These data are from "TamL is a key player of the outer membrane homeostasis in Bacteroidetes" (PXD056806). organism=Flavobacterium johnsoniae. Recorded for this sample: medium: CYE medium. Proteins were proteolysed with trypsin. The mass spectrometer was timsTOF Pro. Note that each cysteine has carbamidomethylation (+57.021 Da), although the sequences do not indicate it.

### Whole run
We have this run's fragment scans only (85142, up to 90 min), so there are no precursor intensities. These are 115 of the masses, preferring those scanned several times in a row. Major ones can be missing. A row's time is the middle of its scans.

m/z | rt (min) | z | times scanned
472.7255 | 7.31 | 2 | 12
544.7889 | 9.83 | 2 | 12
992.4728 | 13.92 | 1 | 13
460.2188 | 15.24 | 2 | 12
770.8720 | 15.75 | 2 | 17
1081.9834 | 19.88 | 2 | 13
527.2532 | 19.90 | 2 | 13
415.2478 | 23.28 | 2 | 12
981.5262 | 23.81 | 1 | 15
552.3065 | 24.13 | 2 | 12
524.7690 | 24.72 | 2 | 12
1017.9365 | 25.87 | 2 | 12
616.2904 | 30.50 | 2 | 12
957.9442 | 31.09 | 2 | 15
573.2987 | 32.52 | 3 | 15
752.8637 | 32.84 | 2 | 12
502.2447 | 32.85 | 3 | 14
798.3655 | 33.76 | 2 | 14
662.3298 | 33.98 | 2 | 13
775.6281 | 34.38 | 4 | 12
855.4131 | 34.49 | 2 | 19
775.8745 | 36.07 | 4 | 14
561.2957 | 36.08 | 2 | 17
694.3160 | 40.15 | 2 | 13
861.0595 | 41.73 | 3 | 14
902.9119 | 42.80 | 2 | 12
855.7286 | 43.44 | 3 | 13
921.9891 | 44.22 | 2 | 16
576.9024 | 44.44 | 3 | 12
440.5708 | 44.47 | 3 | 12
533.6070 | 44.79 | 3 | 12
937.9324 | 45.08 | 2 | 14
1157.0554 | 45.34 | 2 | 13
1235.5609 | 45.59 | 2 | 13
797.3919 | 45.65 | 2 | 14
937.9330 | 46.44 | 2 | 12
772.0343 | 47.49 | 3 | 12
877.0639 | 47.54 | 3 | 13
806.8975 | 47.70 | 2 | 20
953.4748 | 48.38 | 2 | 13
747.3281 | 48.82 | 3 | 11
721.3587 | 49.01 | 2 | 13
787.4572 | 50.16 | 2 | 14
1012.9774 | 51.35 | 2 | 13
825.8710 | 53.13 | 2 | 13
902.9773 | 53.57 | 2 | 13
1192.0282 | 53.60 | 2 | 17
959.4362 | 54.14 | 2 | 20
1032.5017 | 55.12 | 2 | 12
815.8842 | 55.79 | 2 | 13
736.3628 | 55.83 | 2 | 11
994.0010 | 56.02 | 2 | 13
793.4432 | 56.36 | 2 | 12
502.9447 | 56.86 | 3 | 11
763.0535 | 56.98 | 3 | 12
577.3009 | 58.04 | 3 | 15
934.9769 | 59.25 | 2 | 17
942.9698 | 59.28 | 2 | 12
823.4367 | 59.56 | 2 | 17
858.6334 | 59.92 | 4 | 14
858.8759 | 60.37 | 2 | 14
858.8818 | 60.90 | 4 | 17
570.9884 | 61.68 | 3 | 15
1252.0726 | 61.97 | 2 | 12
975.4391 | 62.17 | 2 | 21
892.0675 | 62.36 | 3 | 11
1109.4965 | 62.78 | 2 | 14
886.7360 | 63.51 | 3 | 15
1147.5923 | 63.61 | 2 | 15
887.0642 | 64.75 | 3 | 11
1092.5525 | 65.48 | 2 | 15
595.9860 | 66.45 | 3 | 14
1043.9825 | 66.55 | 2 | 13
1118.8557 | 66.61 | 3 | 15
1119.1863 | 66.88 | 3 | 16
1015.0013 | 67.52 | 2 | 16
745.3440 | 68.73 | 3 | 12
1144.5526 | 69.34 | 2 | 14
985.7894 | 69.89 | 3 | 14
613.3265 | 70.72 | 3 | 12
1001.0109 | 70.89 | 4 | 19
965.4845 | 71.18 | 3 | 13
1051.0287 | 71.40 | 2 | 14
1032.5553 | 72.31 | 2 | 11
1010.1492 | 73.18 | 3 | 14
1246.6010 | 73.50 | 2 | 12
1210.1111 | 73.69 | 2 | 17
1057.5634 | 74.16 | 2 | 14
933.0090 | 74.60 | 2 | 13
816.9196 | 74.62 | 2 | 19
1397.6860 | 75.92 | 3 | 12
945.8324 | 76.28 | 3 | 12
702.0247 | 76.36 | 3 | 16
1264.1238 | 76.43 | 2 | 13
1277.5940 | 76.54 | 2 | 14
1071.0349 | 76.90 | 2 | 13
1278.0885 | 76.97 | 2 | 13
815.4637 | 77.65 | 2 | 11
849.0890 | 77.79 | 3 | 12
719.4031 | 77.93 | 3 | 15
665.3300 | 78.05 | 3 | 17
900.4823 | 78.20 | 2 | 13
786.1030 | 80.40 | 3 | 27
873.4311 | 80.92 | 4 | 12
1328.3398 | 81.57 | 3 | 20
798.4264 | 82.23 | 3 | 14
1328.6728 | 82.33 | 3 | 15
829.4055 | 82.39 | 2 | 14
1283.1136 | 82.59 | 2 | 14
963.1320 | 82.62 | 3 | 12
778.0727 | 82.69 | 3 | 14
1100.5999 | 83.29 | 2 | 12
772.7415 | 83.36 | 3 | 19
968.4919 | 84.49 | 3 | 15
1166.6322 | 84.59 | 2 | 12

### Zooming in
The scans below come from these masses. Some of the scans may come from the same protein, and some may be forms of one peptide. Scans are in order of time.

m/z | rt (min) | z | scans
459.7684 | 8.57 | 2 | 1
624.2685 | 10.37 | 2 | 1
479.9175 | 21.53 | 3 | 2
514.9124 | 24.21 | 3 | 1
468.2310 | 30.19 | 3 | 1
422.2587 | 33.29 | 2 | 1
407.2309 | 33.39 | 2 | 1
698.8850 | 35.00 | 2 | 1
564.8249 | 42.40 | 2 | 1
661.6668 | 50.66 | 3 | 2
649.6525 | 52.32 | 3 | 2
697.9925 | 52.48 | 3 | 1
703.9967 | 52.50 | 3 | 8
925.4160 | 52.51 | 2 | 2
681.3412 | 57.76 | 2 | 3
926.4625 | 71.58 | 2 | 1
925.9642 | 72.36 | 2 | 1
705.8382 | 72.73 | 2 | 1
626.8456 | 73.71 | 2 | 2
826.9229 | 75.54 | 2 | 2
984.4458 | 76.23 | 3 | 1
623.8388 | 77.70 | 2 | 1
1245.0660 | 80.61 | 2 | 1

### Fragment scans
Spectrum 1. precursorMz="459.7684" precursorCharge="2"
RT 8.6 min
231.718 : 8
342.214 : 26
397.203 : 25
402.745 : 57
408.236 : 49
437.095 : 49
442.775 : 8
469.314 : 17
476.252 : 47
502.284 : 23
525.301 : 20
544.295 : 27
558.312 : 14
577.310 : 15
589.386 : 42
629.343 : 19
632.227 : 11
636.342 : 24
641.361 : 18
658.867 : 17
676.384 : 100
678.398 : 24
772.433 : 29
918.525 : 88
Peptide matches: {"NKVTLDTK": "95%"}
From: beta-N-acetylhexosaminidase (Fjoh_4819, A5FAE4)
Assignments: 577.310 [y(5)+] | 676.384 [y(6)+] | 402.745 [y(7)++] | 342.214 [b(3)+] | 772.433 [b(7)+] | 918.525 [parent+]

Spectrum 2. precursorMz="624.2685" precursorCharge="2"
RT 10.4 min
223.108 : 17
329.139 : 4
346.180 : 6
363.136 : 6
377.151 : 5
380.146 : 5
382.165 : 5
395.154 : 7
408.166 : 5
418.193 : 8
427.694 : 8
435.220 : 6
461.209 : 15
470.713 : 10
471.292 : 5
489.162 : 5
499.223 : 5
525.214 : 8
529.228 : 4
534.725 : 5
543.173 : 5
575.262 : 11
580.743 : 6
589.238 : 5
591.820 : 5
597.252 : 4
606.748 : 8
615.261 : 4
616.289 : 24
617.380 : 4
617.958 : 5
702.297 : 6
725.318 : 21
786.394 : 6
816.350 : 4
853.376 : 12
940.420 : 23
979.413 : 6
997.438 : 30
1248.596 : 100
Peptide matches: {"SYGSQTYDNGR": "99%"}
From: beta-N-acetylhexosaminidase (Fjoh_4819, A5FAE4)
Assignments: 346.180 [y(3)+] | 461.209 [y(4)+] | 725.318 [y(6)+] | 853.376 [y(7)+] | 940.420 [y(8)+] | 470.713 [y(8)++] | 997.438 [y(9)+] | 499.223 [y(9)++] | 580.743 [y(10)++] | 395.154 [b(4)+] | 418.193 [y(7)-H2O++] | 979.413 [y(9)-H2O+] | 377.151 [b(4)-H2O+] | 223.108 [a(2)+] | 615.261 [parent-H2O++] | 380.146 [internal TYD]

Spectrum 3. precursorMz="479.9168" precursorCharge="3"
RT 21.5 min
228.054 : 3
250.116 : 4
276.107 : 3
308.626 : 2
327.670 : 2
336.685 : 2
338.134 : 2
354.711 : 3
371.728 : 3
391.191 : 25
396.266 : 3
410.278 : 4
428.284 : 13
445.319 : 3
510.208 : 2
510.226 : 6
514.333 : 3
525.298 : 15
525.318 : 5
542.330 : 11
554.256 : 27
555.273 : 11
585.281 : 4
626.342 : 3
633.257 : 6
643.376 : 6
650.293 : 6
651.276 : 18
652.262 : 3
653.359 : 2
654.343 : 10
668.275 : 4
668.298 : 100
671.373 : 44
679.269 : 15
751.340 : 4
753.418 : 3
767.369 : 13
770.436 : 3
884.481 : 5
Peptide matches: {"KVTVNEVNYTDR": "99%"}
From: Uncharacterized protein (SAMN05444388_102622, A0A1M5JNG4)
Assignments: 391.191 [y(3)+] | 554.256 [y(4)+] | 668.298 [y(5)+] | 767.369 [y(6)+] | 555.273 [y(9)++] | 428.284 [b(4)+] | 542.330 [b(5)+] | 671.373 [b(6)+] | 770.436 [b(7)+] | 884.481 [b(8)+] | 650.293 [y(5)-H2O+] | 651.276 [y(5)-NH3+] | 410.278 [b(4)-H2O+] | 525.298 [b(5)-NH3+] | 653.359 [b(6)-H2O+] | 654.343 [b(6)-NH3+] | 753.418 [b(7)-NH3+] | 514.333 [a(5)+] | 643.376 [a(6)+]

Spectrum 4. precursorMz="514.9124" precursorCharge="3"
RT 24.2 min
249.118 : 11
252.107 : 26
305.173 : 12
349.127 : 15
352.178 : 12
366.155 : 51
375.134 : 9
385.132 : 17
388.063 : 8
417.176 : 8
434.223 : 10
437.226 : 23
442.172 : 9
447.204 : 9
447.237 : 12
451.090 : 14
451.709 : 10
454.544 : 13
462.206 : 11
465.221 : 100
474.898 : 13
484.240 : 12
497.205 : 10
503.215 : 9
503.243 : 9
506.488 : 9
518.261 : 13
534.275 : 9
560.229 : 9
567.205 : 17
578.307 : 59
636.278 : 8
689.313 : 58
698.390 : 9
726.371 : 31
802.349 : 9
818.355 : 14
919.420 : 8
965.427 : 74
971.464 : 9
Peptide matches: unknown

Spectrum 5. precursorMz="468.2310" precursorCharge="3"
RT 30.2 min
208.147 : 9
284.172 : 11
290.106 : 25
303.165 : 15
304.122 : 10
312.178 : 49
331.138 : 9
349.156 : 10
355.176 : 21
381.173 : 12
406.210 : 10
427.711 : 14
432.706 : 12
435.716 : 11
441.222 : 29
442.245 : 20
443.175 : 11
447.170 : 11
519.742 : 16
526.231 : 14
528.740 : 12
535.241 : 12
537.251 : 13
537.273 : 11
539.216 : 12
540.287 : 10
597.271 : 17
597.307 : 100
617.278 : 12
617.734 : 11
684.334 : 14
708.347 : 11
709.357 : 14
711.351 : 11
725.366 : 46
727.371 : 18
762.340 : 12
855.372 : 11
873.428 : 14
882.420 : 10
Peptide matches: {"ESLSNFQGVEHR": "99%"}
From: UDP-N-acetylmuramoylalanine--D-glutamate ligase (murD, A5FIY1)
Assignments: 312.178 [y(2)+] | 441.222 [y(3)+] | 540.287 [y(4)+] | 597.307 [y(5)+] | 725.366 [y(6)+] | 537.251 [y(9)++] | 708.347 [y(6)-NH3+] | 427.711 [y(7)-H2O++] | 528.740 [y(9)-NH3++]

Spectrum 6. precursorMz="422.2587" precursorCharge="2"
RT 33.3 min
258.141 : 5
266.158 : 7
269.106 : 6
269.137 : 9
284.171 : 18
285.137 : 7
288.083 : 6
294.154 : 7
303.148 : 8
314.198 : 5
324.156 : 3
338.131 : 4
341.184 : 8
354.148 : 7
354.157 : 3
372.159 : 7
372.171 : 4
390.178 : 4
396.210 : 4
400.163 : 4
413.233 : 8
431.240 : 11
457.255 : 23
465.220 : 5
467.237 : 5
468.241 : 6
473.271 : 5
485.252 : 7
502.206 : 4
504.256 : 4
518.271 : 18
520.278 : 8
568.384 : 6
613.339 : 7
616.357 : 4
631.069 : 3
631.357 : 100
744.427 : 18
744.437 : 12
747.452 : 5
Peptide matches: {"VIISFHK": "99%"}
From: beta-N-acetylhexosaminidase (Fjoh_4819, A5FAE4)
Assignments: 284.171 [y(2)+] | 431.240 [y(3)+] | 518.271 [y(4)+] | 631.357 [y(5)+] | 744.437 [y(6)+] | 266.158 [y(2)-H2O+] | 613.339 [y(5)-H2O+] | 285.137 [internal FH] | 485.252 [internal ISFH]

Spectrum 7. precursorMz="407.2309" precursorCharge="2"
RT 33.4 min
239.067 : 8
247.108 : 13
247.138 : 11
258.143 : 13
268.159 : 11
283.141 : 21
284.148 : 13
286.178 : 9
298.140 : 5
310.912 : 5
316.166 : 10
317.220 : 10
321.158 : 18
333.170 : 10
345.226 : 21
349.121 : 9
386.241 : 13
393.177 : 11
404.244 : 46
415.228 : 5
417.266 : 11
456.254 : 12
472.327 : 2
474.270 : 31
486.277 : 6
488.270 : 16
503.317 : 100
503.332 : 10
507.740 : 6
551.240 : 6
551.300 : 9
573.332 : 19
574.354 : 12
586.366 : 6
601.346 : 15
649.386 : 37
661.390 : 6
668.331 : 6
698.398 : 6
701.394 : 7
Peptide matches: {"YFVSVAK": "90%"}
From: Uncharacterized protein (SAMN05444388_102622, A0A1M5JNG4)
Assignments: 317.220 [y(3)+] | 404.244 [y(4)+] | 503.317 [y(5)+] | 386.241 [y(4)-H2O+] | 283.141 [a(2)+] | 258.143 [internal SVA] | 286.178 [internal VSV]

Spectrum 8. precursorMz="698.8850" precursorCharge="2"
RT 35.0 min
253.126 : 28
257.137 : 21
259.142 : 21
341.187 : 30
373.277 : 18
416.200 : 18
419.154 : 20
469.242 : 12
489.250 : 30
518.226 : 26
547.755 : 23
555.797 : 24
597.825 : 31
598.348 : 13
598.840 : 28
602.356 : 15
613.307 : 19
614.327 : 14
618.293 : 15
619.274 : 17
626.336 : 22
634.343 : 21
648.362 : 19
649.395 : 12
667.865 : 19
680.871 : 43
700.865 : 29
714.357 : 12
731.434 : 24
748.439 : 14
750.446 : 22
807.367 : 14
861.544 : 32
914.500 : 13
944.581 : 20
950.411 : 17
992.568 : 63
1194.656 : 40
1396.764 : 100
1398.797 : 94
Peptide matches: {"TTTTMLTHHLLK": "99%"}
From: UDP-N-acetylmuramoylalanine--D-glutamate ligase (murD, A5FIY1)
Assignments: 373.277 [y(3)+] | 748.439 [y(6)+] | 861.544 [y(7)+] | 992.568 [y(8)+] | 1194.656 [y(10)+] | 597.825 [y(10)++] | 648.362 [y(11)++] | 731.434 [y(6)-NH3+] | 518.226 [b(5)-H2O+] | 489.250 [internal LTHH]

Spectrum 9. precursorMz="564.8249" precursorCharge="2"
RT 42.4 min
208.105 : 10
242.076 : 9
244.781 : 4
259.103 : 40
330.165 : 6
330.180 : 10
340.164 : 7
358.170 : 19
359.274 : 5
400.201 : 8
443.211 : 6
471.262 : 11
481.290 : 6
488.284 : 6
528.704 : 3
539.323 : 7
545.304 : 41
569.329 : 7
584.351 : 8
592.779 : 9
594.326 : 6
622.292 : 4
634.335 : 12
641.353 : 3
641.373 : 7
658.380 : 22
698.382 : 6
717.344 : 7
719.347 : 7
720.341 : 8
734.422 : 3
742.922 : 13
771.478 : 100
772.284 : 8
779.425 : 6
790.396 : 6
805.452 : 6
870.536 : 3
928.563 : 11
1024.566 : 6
Peptide matches: {"NSGVLIGGNIGK": "99%"}
From: Dihydroorotate dehydrogenase (quinone) (pyrD, A5FHT2)
Assignments: 488.284 [y(5)+] | 545.304 [y(6)+] | 658.380 [y(7)+] | 771.478 [y(8)+] | 870.536 [y(9)+] | 259.103 [b(3)+] | 358.170 [b(4)+] | 471.262 [b(5)+] | 584.351 [b(6)+] | 641.353 [b(7)+] | 698.382 [b(8)+] | 242.076 [b(3)-NH3+] | 340.164 [b(4)-H2O+]

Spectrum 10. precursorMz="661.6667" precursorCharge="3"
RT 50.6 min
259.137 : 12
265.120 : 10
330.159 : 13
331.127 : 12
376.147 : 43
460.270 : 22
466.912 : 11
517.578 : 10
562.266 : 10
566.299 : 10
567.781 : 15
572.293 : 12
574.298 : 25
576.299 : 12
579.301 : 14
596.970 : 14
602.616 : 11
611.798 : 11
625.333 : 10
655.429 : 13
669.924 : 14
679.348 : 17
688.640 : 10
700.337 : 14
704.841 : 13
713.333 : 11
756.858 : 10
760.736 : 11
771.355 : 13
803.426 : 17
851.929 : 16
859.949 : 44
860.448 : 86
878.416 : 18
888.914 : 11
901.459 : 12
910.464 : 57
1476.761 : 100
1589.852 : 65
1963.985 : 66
Peptide matches: {"YTEITEVKDTNLDSLNK": "90%"}
From: beta-N-acetylhexosaminidase (Fjoh_4819, A5FAE4)
Assignments: 576.299 [y(5)+] | 803.426 [y(7)+] | 574.298 [y(10)++] | 1476.761 [y(13)+] | 1589.852 [y(14)+] | 859.949 [y(15)++] | 910.464 [y(16)++] | 265.120 [b(2)+] | 679.348 [y(12)-H2O++] | 901.459 [y(16)-H2O++] | 376.147 [b(3)-H2O+] | 331.127 [internal DTN] | 860.448 [y(15)++ M+1]

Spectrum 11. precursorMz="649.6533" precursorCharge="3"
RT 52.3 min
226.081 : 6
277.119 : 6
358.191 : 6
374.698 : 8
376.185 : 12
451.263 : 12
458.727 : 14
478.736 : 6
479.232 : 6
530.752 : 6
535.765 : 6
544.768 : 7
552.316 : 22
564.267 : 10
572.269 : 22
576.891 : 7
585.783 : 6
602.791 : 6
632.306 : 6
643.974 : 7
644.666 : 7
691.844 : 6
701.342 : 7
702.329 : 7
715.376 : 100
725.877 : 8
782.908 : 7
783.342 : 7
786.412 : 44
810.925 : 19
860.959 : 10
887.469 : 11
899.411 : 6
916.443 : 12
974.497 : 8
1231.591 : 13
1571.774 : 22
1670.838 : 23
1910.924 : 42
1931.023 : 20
Peptide matches: {"FEVKEPGEGSTAYTYIR": "99%"}
From: Uncharacterized protein (SAMN05444388_102622, A0A1M5JNG4)
Assignments: 451.263 [y(3)+] | 552.316 [y(4)+] | 715.376 [y(5)+] | 358.191 [y(5)++] | 786.412 [y(6)+] | 887.469 [y(7)+] | 974.497 [y(8)+] | 1571.774 [y(14)+] | 1670.838 [y(15)+] | 277.119 [b(2)+] | 376.185 [b(3)+] | 916.443 [b(8)+] | 458.727 [b(8)++] | 530.752 [b(10)++] | 479.232 [y(8)-NH3++] | 899.411 [b(8)-NH3+] | 572.269 [b(11)-H2O++] | 643.974 [parent-NH3+++]

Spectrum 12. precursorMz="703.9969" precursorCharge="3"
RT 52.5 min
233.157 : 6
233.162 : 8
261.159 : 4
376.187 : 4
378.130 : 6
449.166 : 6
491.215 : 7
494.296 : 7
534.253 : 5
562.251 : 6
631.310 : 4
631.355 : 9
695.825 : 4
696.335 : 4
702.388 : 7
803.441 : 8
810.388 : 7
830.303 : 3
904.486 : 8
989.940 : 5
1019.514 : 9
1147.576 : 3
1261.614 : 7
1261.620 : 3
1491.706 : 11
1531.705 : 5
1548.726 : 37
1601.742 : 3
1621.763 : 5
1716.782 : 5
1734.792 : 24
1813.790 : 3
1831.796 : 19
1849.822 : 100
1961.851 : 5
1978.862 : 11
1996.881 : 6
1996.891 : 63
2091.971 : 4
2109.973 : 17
Peptide matches: {"IFDDAGTENQDTTAHSFLK": "99%"}
From: Uracil phosphoribosyltransferase (SAMN05444388_101904, A0A1M6PUK5)
Assignments: 494.296 [y(4)+] | 631.355 [y(5)+] | 702.388 [y(6)+] | 803.441 [y(7)+] | 904.486 [y(8)+] | 1019.514 [y(9)+] | 1147.576 [y(10)+] | 1261.620 [y(11)+] | 631.310 [y(11)++] | 695.825 [y(12)++] | 1491.706 [y(13)+] | 1548.726 [y(14)+] | 810.388 [y(15)++] | 1734.792 [y(16)+] | 1849.822 [y(17)+] | 1996.891 [y(18)+] | 261.159 [b(2)+] | 376.187 [b(3)+] | 491.215 [b(4)+] | 562.251 [b(5)+] | 1531.705 [y(14)-NH3+] | 1601.742 [y(15)-H2O+] | 1716.782 [y(16)-H2O+] | 1831.796 [y(17)-H2O+] | 1978.862 [y(18)-H2O+] | 989.940 [y(18)-H2O++] | 233.162 [a(2)+] | 534.253 [a(5)+] | 2109.973 [parent+] | 378.130 [internal FDD] | 449.166 [internal FDDA]

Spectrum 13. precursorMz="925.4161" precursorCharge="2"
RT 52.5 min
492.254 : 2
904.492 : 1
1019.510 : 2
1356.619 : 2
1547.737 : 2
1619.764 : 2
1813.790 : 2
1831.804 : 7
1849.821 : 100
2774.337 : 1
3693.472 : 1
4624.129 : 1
Peptide matches: {"DDAGTENQDTTAHSFLK": "60%", "another sequence or form": "40%"}
From: Uracil phosphoribosyltransferase (SAMN05444388_101904, A0A1M6PUK5), if the peptide is right
Assignments: 904.492 [y(8)+] | 1019.510 [y(9)+] | 1619.764 [y(15)+] | 1849.821 [parent+]

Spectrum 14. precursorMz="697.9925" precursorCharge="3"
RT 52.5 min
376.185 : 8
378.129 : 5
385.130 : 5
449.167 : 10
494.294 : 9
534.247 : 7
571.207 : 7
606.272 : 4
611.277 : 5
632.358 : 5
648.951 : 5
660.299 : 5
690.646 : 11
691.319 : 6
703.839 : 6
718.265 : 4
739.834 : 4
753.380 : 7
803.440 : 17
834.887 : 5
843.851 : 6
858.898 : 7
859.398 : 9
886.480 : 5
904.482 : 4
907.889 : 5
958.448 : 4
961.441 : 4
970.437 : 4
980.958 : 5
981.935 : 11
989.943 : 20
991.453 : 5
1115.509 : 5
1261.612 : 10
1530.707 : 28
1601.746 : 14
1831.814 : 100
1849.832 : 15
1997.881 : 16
Compared with scan 12, the neutral mass is about 18.01 Da lighter. The peaks in common include that scan's b(3)+, y(4)+, y(7)+, y(8)+ and y(11)+. Moved by the same mass: that scan's y(14)+ to 1530.707, y(17)+ to 1831.814.
Peptide matches: {"IFDDAGT[Dehydrated]ENQDTTAHSFLK": "55%", "IFDDAGTE[Dehydrated]NQDTTAHSFLK": "20%", "IFDD[Dehydrated]AGTENQDTTAHSFLK": "5%", "another sequence or form": "20%"}
Localization is not certain.
From: Uracil phosphoribosyltransferase (SAMN05444388_101904, A0A1M6PUK5)
Assignments (first sequence): 494.294 [y(4)+] | 803.440 [y(7)+] | 904.482 [y(8)+] | 1261.612 [y(11)+] | 1530.707 [y(14)+] | 1601.746 [y(15)+] | 858.898 [y(16)++] | 1831.814 [y(17)+] | 611.277 [y(17)+++] | 989.943 [y(18)++] | 660.299 [y(18)+++] | 376.185 [b(3)+] | 886.480 [y(8)-H2O+] | 907.889 [b(17)-H2O++] | 378.129 [internal FDD] | 449.167 [internal FDDA] | 859.398 [y(16)++ M+1]

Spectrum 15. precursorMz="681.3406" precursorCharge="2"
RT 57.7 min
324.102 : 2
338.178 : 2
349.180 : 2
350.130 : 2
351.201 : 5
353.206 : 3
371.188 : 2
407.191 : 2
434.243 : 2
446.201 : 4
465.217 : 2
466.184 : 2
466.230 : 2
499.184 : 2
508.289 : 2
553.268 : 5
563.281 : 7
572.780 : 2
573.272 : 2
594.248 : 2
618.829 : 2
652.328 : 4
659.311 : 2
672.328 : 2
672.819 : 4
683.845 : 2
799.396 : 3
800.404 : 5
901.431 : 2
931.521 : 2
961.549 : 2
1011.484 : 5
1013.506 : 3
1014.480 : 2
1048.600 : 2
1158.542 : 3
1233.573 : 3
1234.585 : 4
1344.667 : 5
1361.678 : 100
Peptide matches: {"KGYDVFVSDFGK": "99%"}
From: UDP-N-acetylmuramoylalanine--D-glutamate ligase (murD, A5FIY1)
Assignments: 351.201 [y(3)+] | 466.230 [y(4)+] | 652.328 [y(6)+] | 799.396 [y(7)+] | 1233.573 [y(11)+] | 563.281 [b(5)+] | 1011.484 [b(9)+] | 1158.542 [b(10)+] | 446.201 [b(4)-H2O+] | 672.328 [parent-H2O++] | 672.819 [parent-NH3++] | 1361.678 [parent+] | 1234.585 [y(11)+ M+1]

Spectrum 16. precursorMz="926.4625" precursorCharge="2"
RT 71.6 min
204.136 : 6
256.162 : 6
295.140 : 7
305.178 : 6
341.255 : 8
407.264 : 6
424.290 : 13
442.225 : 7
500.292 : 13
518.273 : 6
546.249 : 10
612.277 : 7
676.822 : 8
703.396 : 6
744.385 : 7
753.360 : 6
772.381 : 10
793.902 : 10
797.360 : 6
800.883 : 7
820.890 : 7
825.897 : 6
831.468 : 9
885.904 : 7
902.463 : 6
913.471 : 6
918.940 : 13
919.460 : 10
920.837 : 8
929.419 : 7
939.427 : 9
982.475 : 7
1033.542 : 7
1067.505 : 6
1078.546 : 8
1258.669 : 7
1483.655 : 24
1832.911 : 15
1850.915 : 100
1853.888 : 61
Peptide matches: {"AIALMN[Deamidated]GIQGNGVFCTGK": "70%", "AIALMNGIQ[Deamidated]GNGVFCTGK": "10%", "another sequence or form": "20%"}
Localization is not certain.
From: beta-N-acetylhexosaminidase (Fjoh_4819, A5FAE4), if the peptide is right
Assignments (first sequence): 204.136 [y(2)+] | 305.178 [y(3)+] | 612.277 [y(5)+] | 939.427 [y(9)+] | 1067.505 [y(10)+] | 676.822 [y(13)++] | 1483.655 [y(14)+] | 256.162 [b(3)+] | 500.292 [b(5)+] | 913.471 [b(9)+] | 825.897 [y(16)-NH3++]

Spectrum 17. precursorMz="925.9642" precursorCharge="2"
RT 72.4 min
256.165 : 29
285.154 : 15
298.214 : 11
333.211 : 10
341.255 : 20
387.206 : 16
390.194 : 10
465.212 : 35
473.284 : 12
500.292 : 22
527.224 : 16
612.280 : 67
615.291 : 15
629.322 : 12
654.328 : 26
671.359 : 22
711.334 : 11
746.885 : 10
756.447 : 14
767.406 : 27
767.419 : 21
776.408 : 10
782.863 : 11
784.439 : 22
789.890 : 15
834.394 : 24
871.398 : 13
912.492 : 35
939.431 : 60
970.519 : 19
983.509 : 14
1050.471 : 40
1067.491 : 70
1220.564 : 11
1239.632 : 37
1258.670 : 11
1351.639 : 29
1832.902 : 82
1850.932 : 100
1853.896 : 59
Peptide matches: {"AIALMNGIQGNGVFCTGK": "90%"}
From: beta-N-acetylhexosaminidase (Fjoh_4819, A5FAE4)
Assignments: 465.212 [y(4)+] | 612.280 [y(5)+] | 939.431 [y(9)+] | 1067.491 [y(10)+] | 1351.639 [y(13)+] | 256.165 [b(3)+] | 500.292 [b(5)+] | 671.359 [b(7)+] | 784.439 [b(8)+] | 912.492 [b(9)+] | 1239.632 [b(13)+] | 1050.471 [y(10)-NH3+] | 1220.564 [y(12)-NH3+] | 654.328 [b(7)-NH3+] | 767.406 [b(8)-NH3+] | 756.447 [a(8)+] | 1850.932 [parent+] | 285.154 [internal NGI] | 298.214 [internal IAL]

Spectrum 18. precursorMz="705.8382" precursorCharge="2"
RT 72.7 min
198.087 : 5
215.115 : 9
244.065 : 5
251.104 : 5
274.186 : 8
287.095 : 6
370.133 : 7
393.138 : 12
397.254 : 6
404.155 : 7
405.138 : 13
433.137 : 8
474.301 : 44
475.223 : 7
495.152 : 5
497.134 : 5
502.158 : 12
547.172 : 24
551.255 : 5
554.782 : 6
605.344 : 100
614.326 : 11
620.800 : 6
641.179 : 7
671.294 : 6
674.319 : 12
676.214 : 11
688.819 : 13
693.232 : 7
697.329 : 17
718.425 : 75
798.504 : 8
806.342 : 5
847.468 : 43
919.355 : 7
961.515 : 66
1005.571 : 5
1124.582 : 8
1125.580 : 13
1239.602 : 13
Peptide matches: {"GNDYNELMSLVR": "99%"}
From: UDP-N-acetylmuramoylalanine--D-glutamate ligase (murD, A5FIY1)
Assignments: 274.186 [y(2)+] | 474.301 [y(4)+] | 605.344 [y(5)+] | 718.425 [y(6)+] | 847.468 [y(7)+] | 961.515 [y(8)+] | 1124.582 [y(9)+] | 1239.602 [y(10)+] | 287.095 [b(3)+] | 806.342 [b(7)+] | 433.137 [b(4)-NH3+] | 547.172 [b(5)-NH3+] | 676.214 [b(6)-NH3+] | 919.355 [b(8)-H2O+] | 697.329 [parent-NH3++] | 393.138 [internal NDY]

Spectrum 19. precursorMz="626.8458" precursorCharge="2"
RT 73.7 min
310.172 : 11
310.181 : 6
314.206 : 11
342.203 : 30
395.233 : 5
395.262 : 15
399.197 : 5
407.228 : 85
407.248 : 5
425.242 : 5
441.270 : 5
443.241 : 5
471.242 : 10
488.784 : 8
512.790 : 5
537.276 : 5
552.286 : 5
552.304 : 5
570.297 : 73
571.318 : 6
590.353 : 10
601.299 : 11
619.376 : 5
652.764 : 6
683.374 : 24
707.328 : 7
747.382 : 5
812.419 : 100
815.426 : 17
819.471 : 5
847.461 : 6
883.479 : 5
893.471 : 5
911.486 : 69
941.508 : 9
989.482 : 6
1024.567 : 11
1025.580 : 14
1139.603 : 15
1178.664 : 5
Peptide matches: {"LDLVELYPYK": "99%"}
From: beta-N-acetylhexosaminidase (Fjoh_4819, A5FAE4)
Assignments: 310.172 [y(2)+] | 407.228 [y(3)+] | 570.297 [y(4)+] | 683.374 [y(5)+] | 812.419 [y(6)+] | 911.486 [y(7)+] | 1024.567 [y(8)+] | 512.790 [y(8)++] | 1139.603 [y(9)+] | 342.203 [b(3)+] | 441.270 [b(4)+] | 893.471 [y(7)-H2O+] | 552.304 [b(5)-H2O+] | 314.206 [a(3)+]

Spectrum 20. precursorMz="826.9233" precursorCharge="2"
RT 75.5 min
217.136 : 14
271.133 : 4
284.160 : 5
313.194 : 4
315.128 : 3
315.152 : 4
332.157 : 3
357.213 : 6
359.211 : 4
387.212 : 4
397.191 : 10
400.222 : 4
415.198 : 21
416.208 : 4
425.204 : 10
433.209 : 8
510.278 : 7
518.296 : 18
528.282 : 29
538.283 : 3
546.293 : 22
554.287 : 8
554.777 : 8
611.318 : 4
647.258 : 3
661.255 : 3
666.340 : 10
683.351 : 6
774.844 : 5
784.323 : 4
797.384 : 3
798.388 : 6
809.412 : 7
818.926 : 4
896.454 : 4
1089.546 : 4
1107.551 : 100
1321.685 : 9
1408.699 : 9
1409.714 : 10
Peptide matches: {"MISTLPNVMQLYDK": "99%"}
From: beta-N-acetylhexosaminidase (Fjoh_4819, A5FAE4)
Assignments: 425.204 [y(3)+] | 538.283 [y(4)+] | 666.340 [y(5)+] | 797.384 [y(6)+] | 896.454 [y(7)+] | 1107.551 [y(9)+] | 554.287 [y(9)++] | 1321.685 [y(11)+] | 1408.699 [y(12)+] | 433.209 [b(4)+] | 546.293 [b(5)+] | 1089.546 [y(9)-H2O+] | 415.198 [b(4)-H2O+] | 528.282 [b(5)-H2O+] | 217.136 [a(2)+] | 518.296 [a(5)+] | 683.351 [internal PNVMQL] | 1409.714 [y(12)+ M+1]

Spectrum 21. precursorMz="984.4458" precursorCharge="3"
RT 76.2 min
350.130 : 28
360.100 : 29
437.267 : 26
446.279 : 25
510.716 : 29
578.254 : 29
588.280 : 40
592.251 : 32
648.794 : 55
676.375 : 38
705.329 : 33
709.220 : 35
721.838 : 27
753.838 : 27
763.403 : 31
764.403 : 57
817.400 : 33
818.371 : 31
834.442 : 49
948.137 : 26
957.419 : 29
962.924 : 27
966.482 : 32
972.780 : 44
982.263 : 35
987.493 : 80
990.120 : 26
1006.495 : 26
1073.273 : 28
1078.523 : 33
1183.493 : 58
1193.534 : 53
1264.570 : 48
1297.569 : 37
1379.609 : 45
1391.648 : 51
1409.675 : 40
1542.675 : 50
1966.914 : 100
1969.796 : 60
Peptide matches: {"ITMNQTESDYLIYDADDEASTEWLK": "99%"}
From: UDP-N-acetylmuramoylalanine--D-glutamate ligase (murD, A5FIY1)
Assignments: 446.279 [y(3)+] | 676.375 [y(5)+] | 763.403 [y(6)+] | 834.442 [y(7)+] | 1078.523 [y(9)+] | 1193.534 [y(10)+] | 1264.570 [y(11)+] | 1379.609 [y(12)+] | 1542.675 [y(13)+] | 588.280 [b(5)+] | 818.371 [b(7)+] | 1183.493 [b(10)+] | 1409.675 [b(12)+] | 817.400 [y(7)-NH3+] | 1391.648 [b(12)-H2O+]

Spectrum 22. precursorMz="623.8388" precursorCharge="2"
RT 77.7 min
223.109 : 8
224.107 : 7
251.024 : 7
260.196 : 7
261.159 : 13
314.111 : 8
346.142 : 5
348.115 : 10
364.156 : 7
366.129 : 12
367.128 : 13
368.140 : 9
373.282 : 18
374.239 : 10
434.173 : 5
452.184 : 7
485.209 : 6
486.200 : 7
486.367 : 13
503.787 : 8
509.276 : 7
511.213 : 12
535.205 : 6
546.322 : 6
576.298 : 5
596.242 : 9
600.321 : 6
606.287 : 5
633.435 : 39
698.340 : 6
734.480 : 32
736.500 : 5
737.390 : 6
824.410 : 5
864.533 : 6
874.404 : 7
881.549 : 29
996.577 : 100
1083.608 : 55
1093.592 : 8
Peptide matches: {"YSDFTFIILK": "99%"}
From: beta-N-acetylhexosaminidase (Fjoh_4819, A5FAE4)
Assignments: 260.196 [y(2)+] | 373.282 [y(3)+] | 486.367 [y(4)+] | 633.435 [y(5)+] | 734.480 [y(6)+] | 881.549 [y(7)+] | 996.577 [y(8)+] | 1083.608 [y(9)+] | 366.129 [b(3)+] | 874.404 [b(7)+] | 864.533 [y(7)-NH3+] | 348.115 [b(3)-H2O+] | 596.242 [b(5)-H2O+] | 223.109 [a(2)+] | 261.159 [internal FI] | 509.276 [internal FTFI]

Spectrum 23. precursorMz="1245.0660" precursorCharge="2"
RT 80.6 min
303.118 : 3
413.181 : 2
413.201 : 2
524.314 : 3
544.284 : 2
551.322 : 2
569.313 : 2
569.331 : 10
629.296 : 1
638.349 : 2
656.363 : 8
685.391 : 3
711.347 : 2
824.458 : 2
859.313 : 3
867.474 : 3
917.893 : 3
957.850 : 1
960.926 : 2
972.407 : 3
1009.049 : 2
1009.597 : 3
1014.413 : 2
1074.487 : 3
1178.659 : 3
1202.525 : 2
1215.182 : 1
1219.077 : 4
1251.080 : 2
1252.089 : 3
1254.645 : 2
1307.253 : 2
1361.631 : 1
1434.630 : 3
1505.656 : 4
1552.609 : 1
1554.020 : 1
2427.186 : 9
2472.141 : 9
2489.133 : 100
Peptide matches: {"GDAVLLSPACASFDLFENYEDR": "90%"}
From: UDP-N-acetylmuramoylalanine--D-glutamate ligase (murD, A5FIY1)
Assignments: 972.407 [y(7)+] | 1434.630 [y(11)+] | 1505.656 [y(12)+] | 569.331 [b(6)+] | 656.363 [b(7)+] | 824.458 [b(9)+] | 551.322 [b(6)-H2O+] | 638.349 [b(7)-H2O+] | 2489.133 [parent+]

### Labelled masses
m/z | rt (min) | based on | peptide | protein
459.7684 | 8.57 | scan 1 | NKVTLDTK | beta-N-acetylhexosaminidase (A5FAE4)
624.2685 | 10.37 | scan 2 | SYGSQTYDNGR | beta-N-acetylhexosaminidase (A5FAE4)
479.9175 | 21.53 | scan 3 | KVTVNEVNYTDR | Uncharacterized protein (A0A1M5JNG4)
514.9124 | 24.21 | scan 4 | unknown | -
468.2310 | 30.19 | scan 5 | ESLSNFQGVEHR | murD
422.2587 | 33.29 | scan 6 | VIISFHK | beta-N-acetylhexosaminidase (A5FAE4)
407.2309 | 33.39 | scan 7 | YFVSVAK | Uncharacterized protein (A0A1M5JNG4)
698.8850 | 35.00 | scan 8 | TTTTMLTHHLLK | murD
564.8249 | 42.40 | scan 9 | NSGVLIGGNIGK | pyrD
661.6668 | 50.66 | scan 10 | YTEITEVKDTNLDSLNK | beta-N-acetylhexosaminidase (A5FAE4)
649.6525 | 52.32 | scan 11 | FEVKEPGEGSTAYTYIR | Uncharacterized protein (A0A1M5JNG4)
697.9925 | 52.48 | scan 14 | IFDDAGT[Dehydrated]ENQDTTAHSFLK (site uncertain) | Uracil phosphoribosyltransferase (A0A1M6PUK5)
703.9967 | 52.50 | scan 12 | IFDDAGTENQDTTAHSFLK | Uracil phosphoribosyltransferase (A0A1M6PUK5)
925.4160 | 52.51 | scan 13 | DDAGTENQDTTAHSFLK (uncertain) | Uracil phosphoribosyltransferase (A0A1M6PUK5), if the peptide is right
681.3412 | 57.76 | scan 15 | KGYDVFVSDFGK | murD
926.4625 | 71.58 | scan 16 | AIALMN[Deamidated]GIQGNGVFCTGK (uncertain) | beta-N-acetylhexosaminidase (A5FAE4), if the peptide is right
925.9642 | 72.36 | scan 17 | AIALMNGIQGNGVFCTGK | beta-N-acetylhexosaminidase (A5FAE4)
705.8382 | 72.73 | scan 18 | GNDYNELMSLVR | murD
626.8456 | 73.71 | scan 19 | LDLVELYPYK | beta-N-acetylhexosaminidase (A5FAE4)
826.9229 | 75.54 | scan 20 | MISTLPNVMQLYDK | beta-N-acetylhexosaminidase (A5FAE4)
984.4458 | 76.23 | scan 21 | ITMNQTESDYLIYDADDEASTEWLK | murD
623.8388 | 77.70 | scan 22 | YSDFTFIILK | beta-N-acetylhexosaminidase (A5FAE4)
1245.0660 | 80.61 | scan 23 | GDAVLLSPACASFDLFENYEDR | murD

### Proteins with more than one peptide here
- Scans 1, 2, 6, 10, 17, 19, 20 and 22: 8 peptides of beta-N-acetylhexosaminidase (Fjoh_4819, A5FAE4). These scans cover residues 221-238, 264-273, 467-483, 491-497, 646-656, 672-693 and 786-795 of its 997 residues. Scan 16 may belong here too.
- Scans 3, 7 and 11: 3 peptides of Uncharacterized protein (SAMN05444388_102622, A0A1M5JNG4). These scans cover residues 94-122 and 200-206 of its 207 residues.
- Scans 5, 8, 15, 18, 21 and 23: 6 peptides of UDP-N-acetylmuramoylalanine--D-glutamate ligase (murD, A5FIY1). These scans cover residues 22-33, 113-124, 199-223, 297-308, 353-364 and 411-432 of its 443 residues.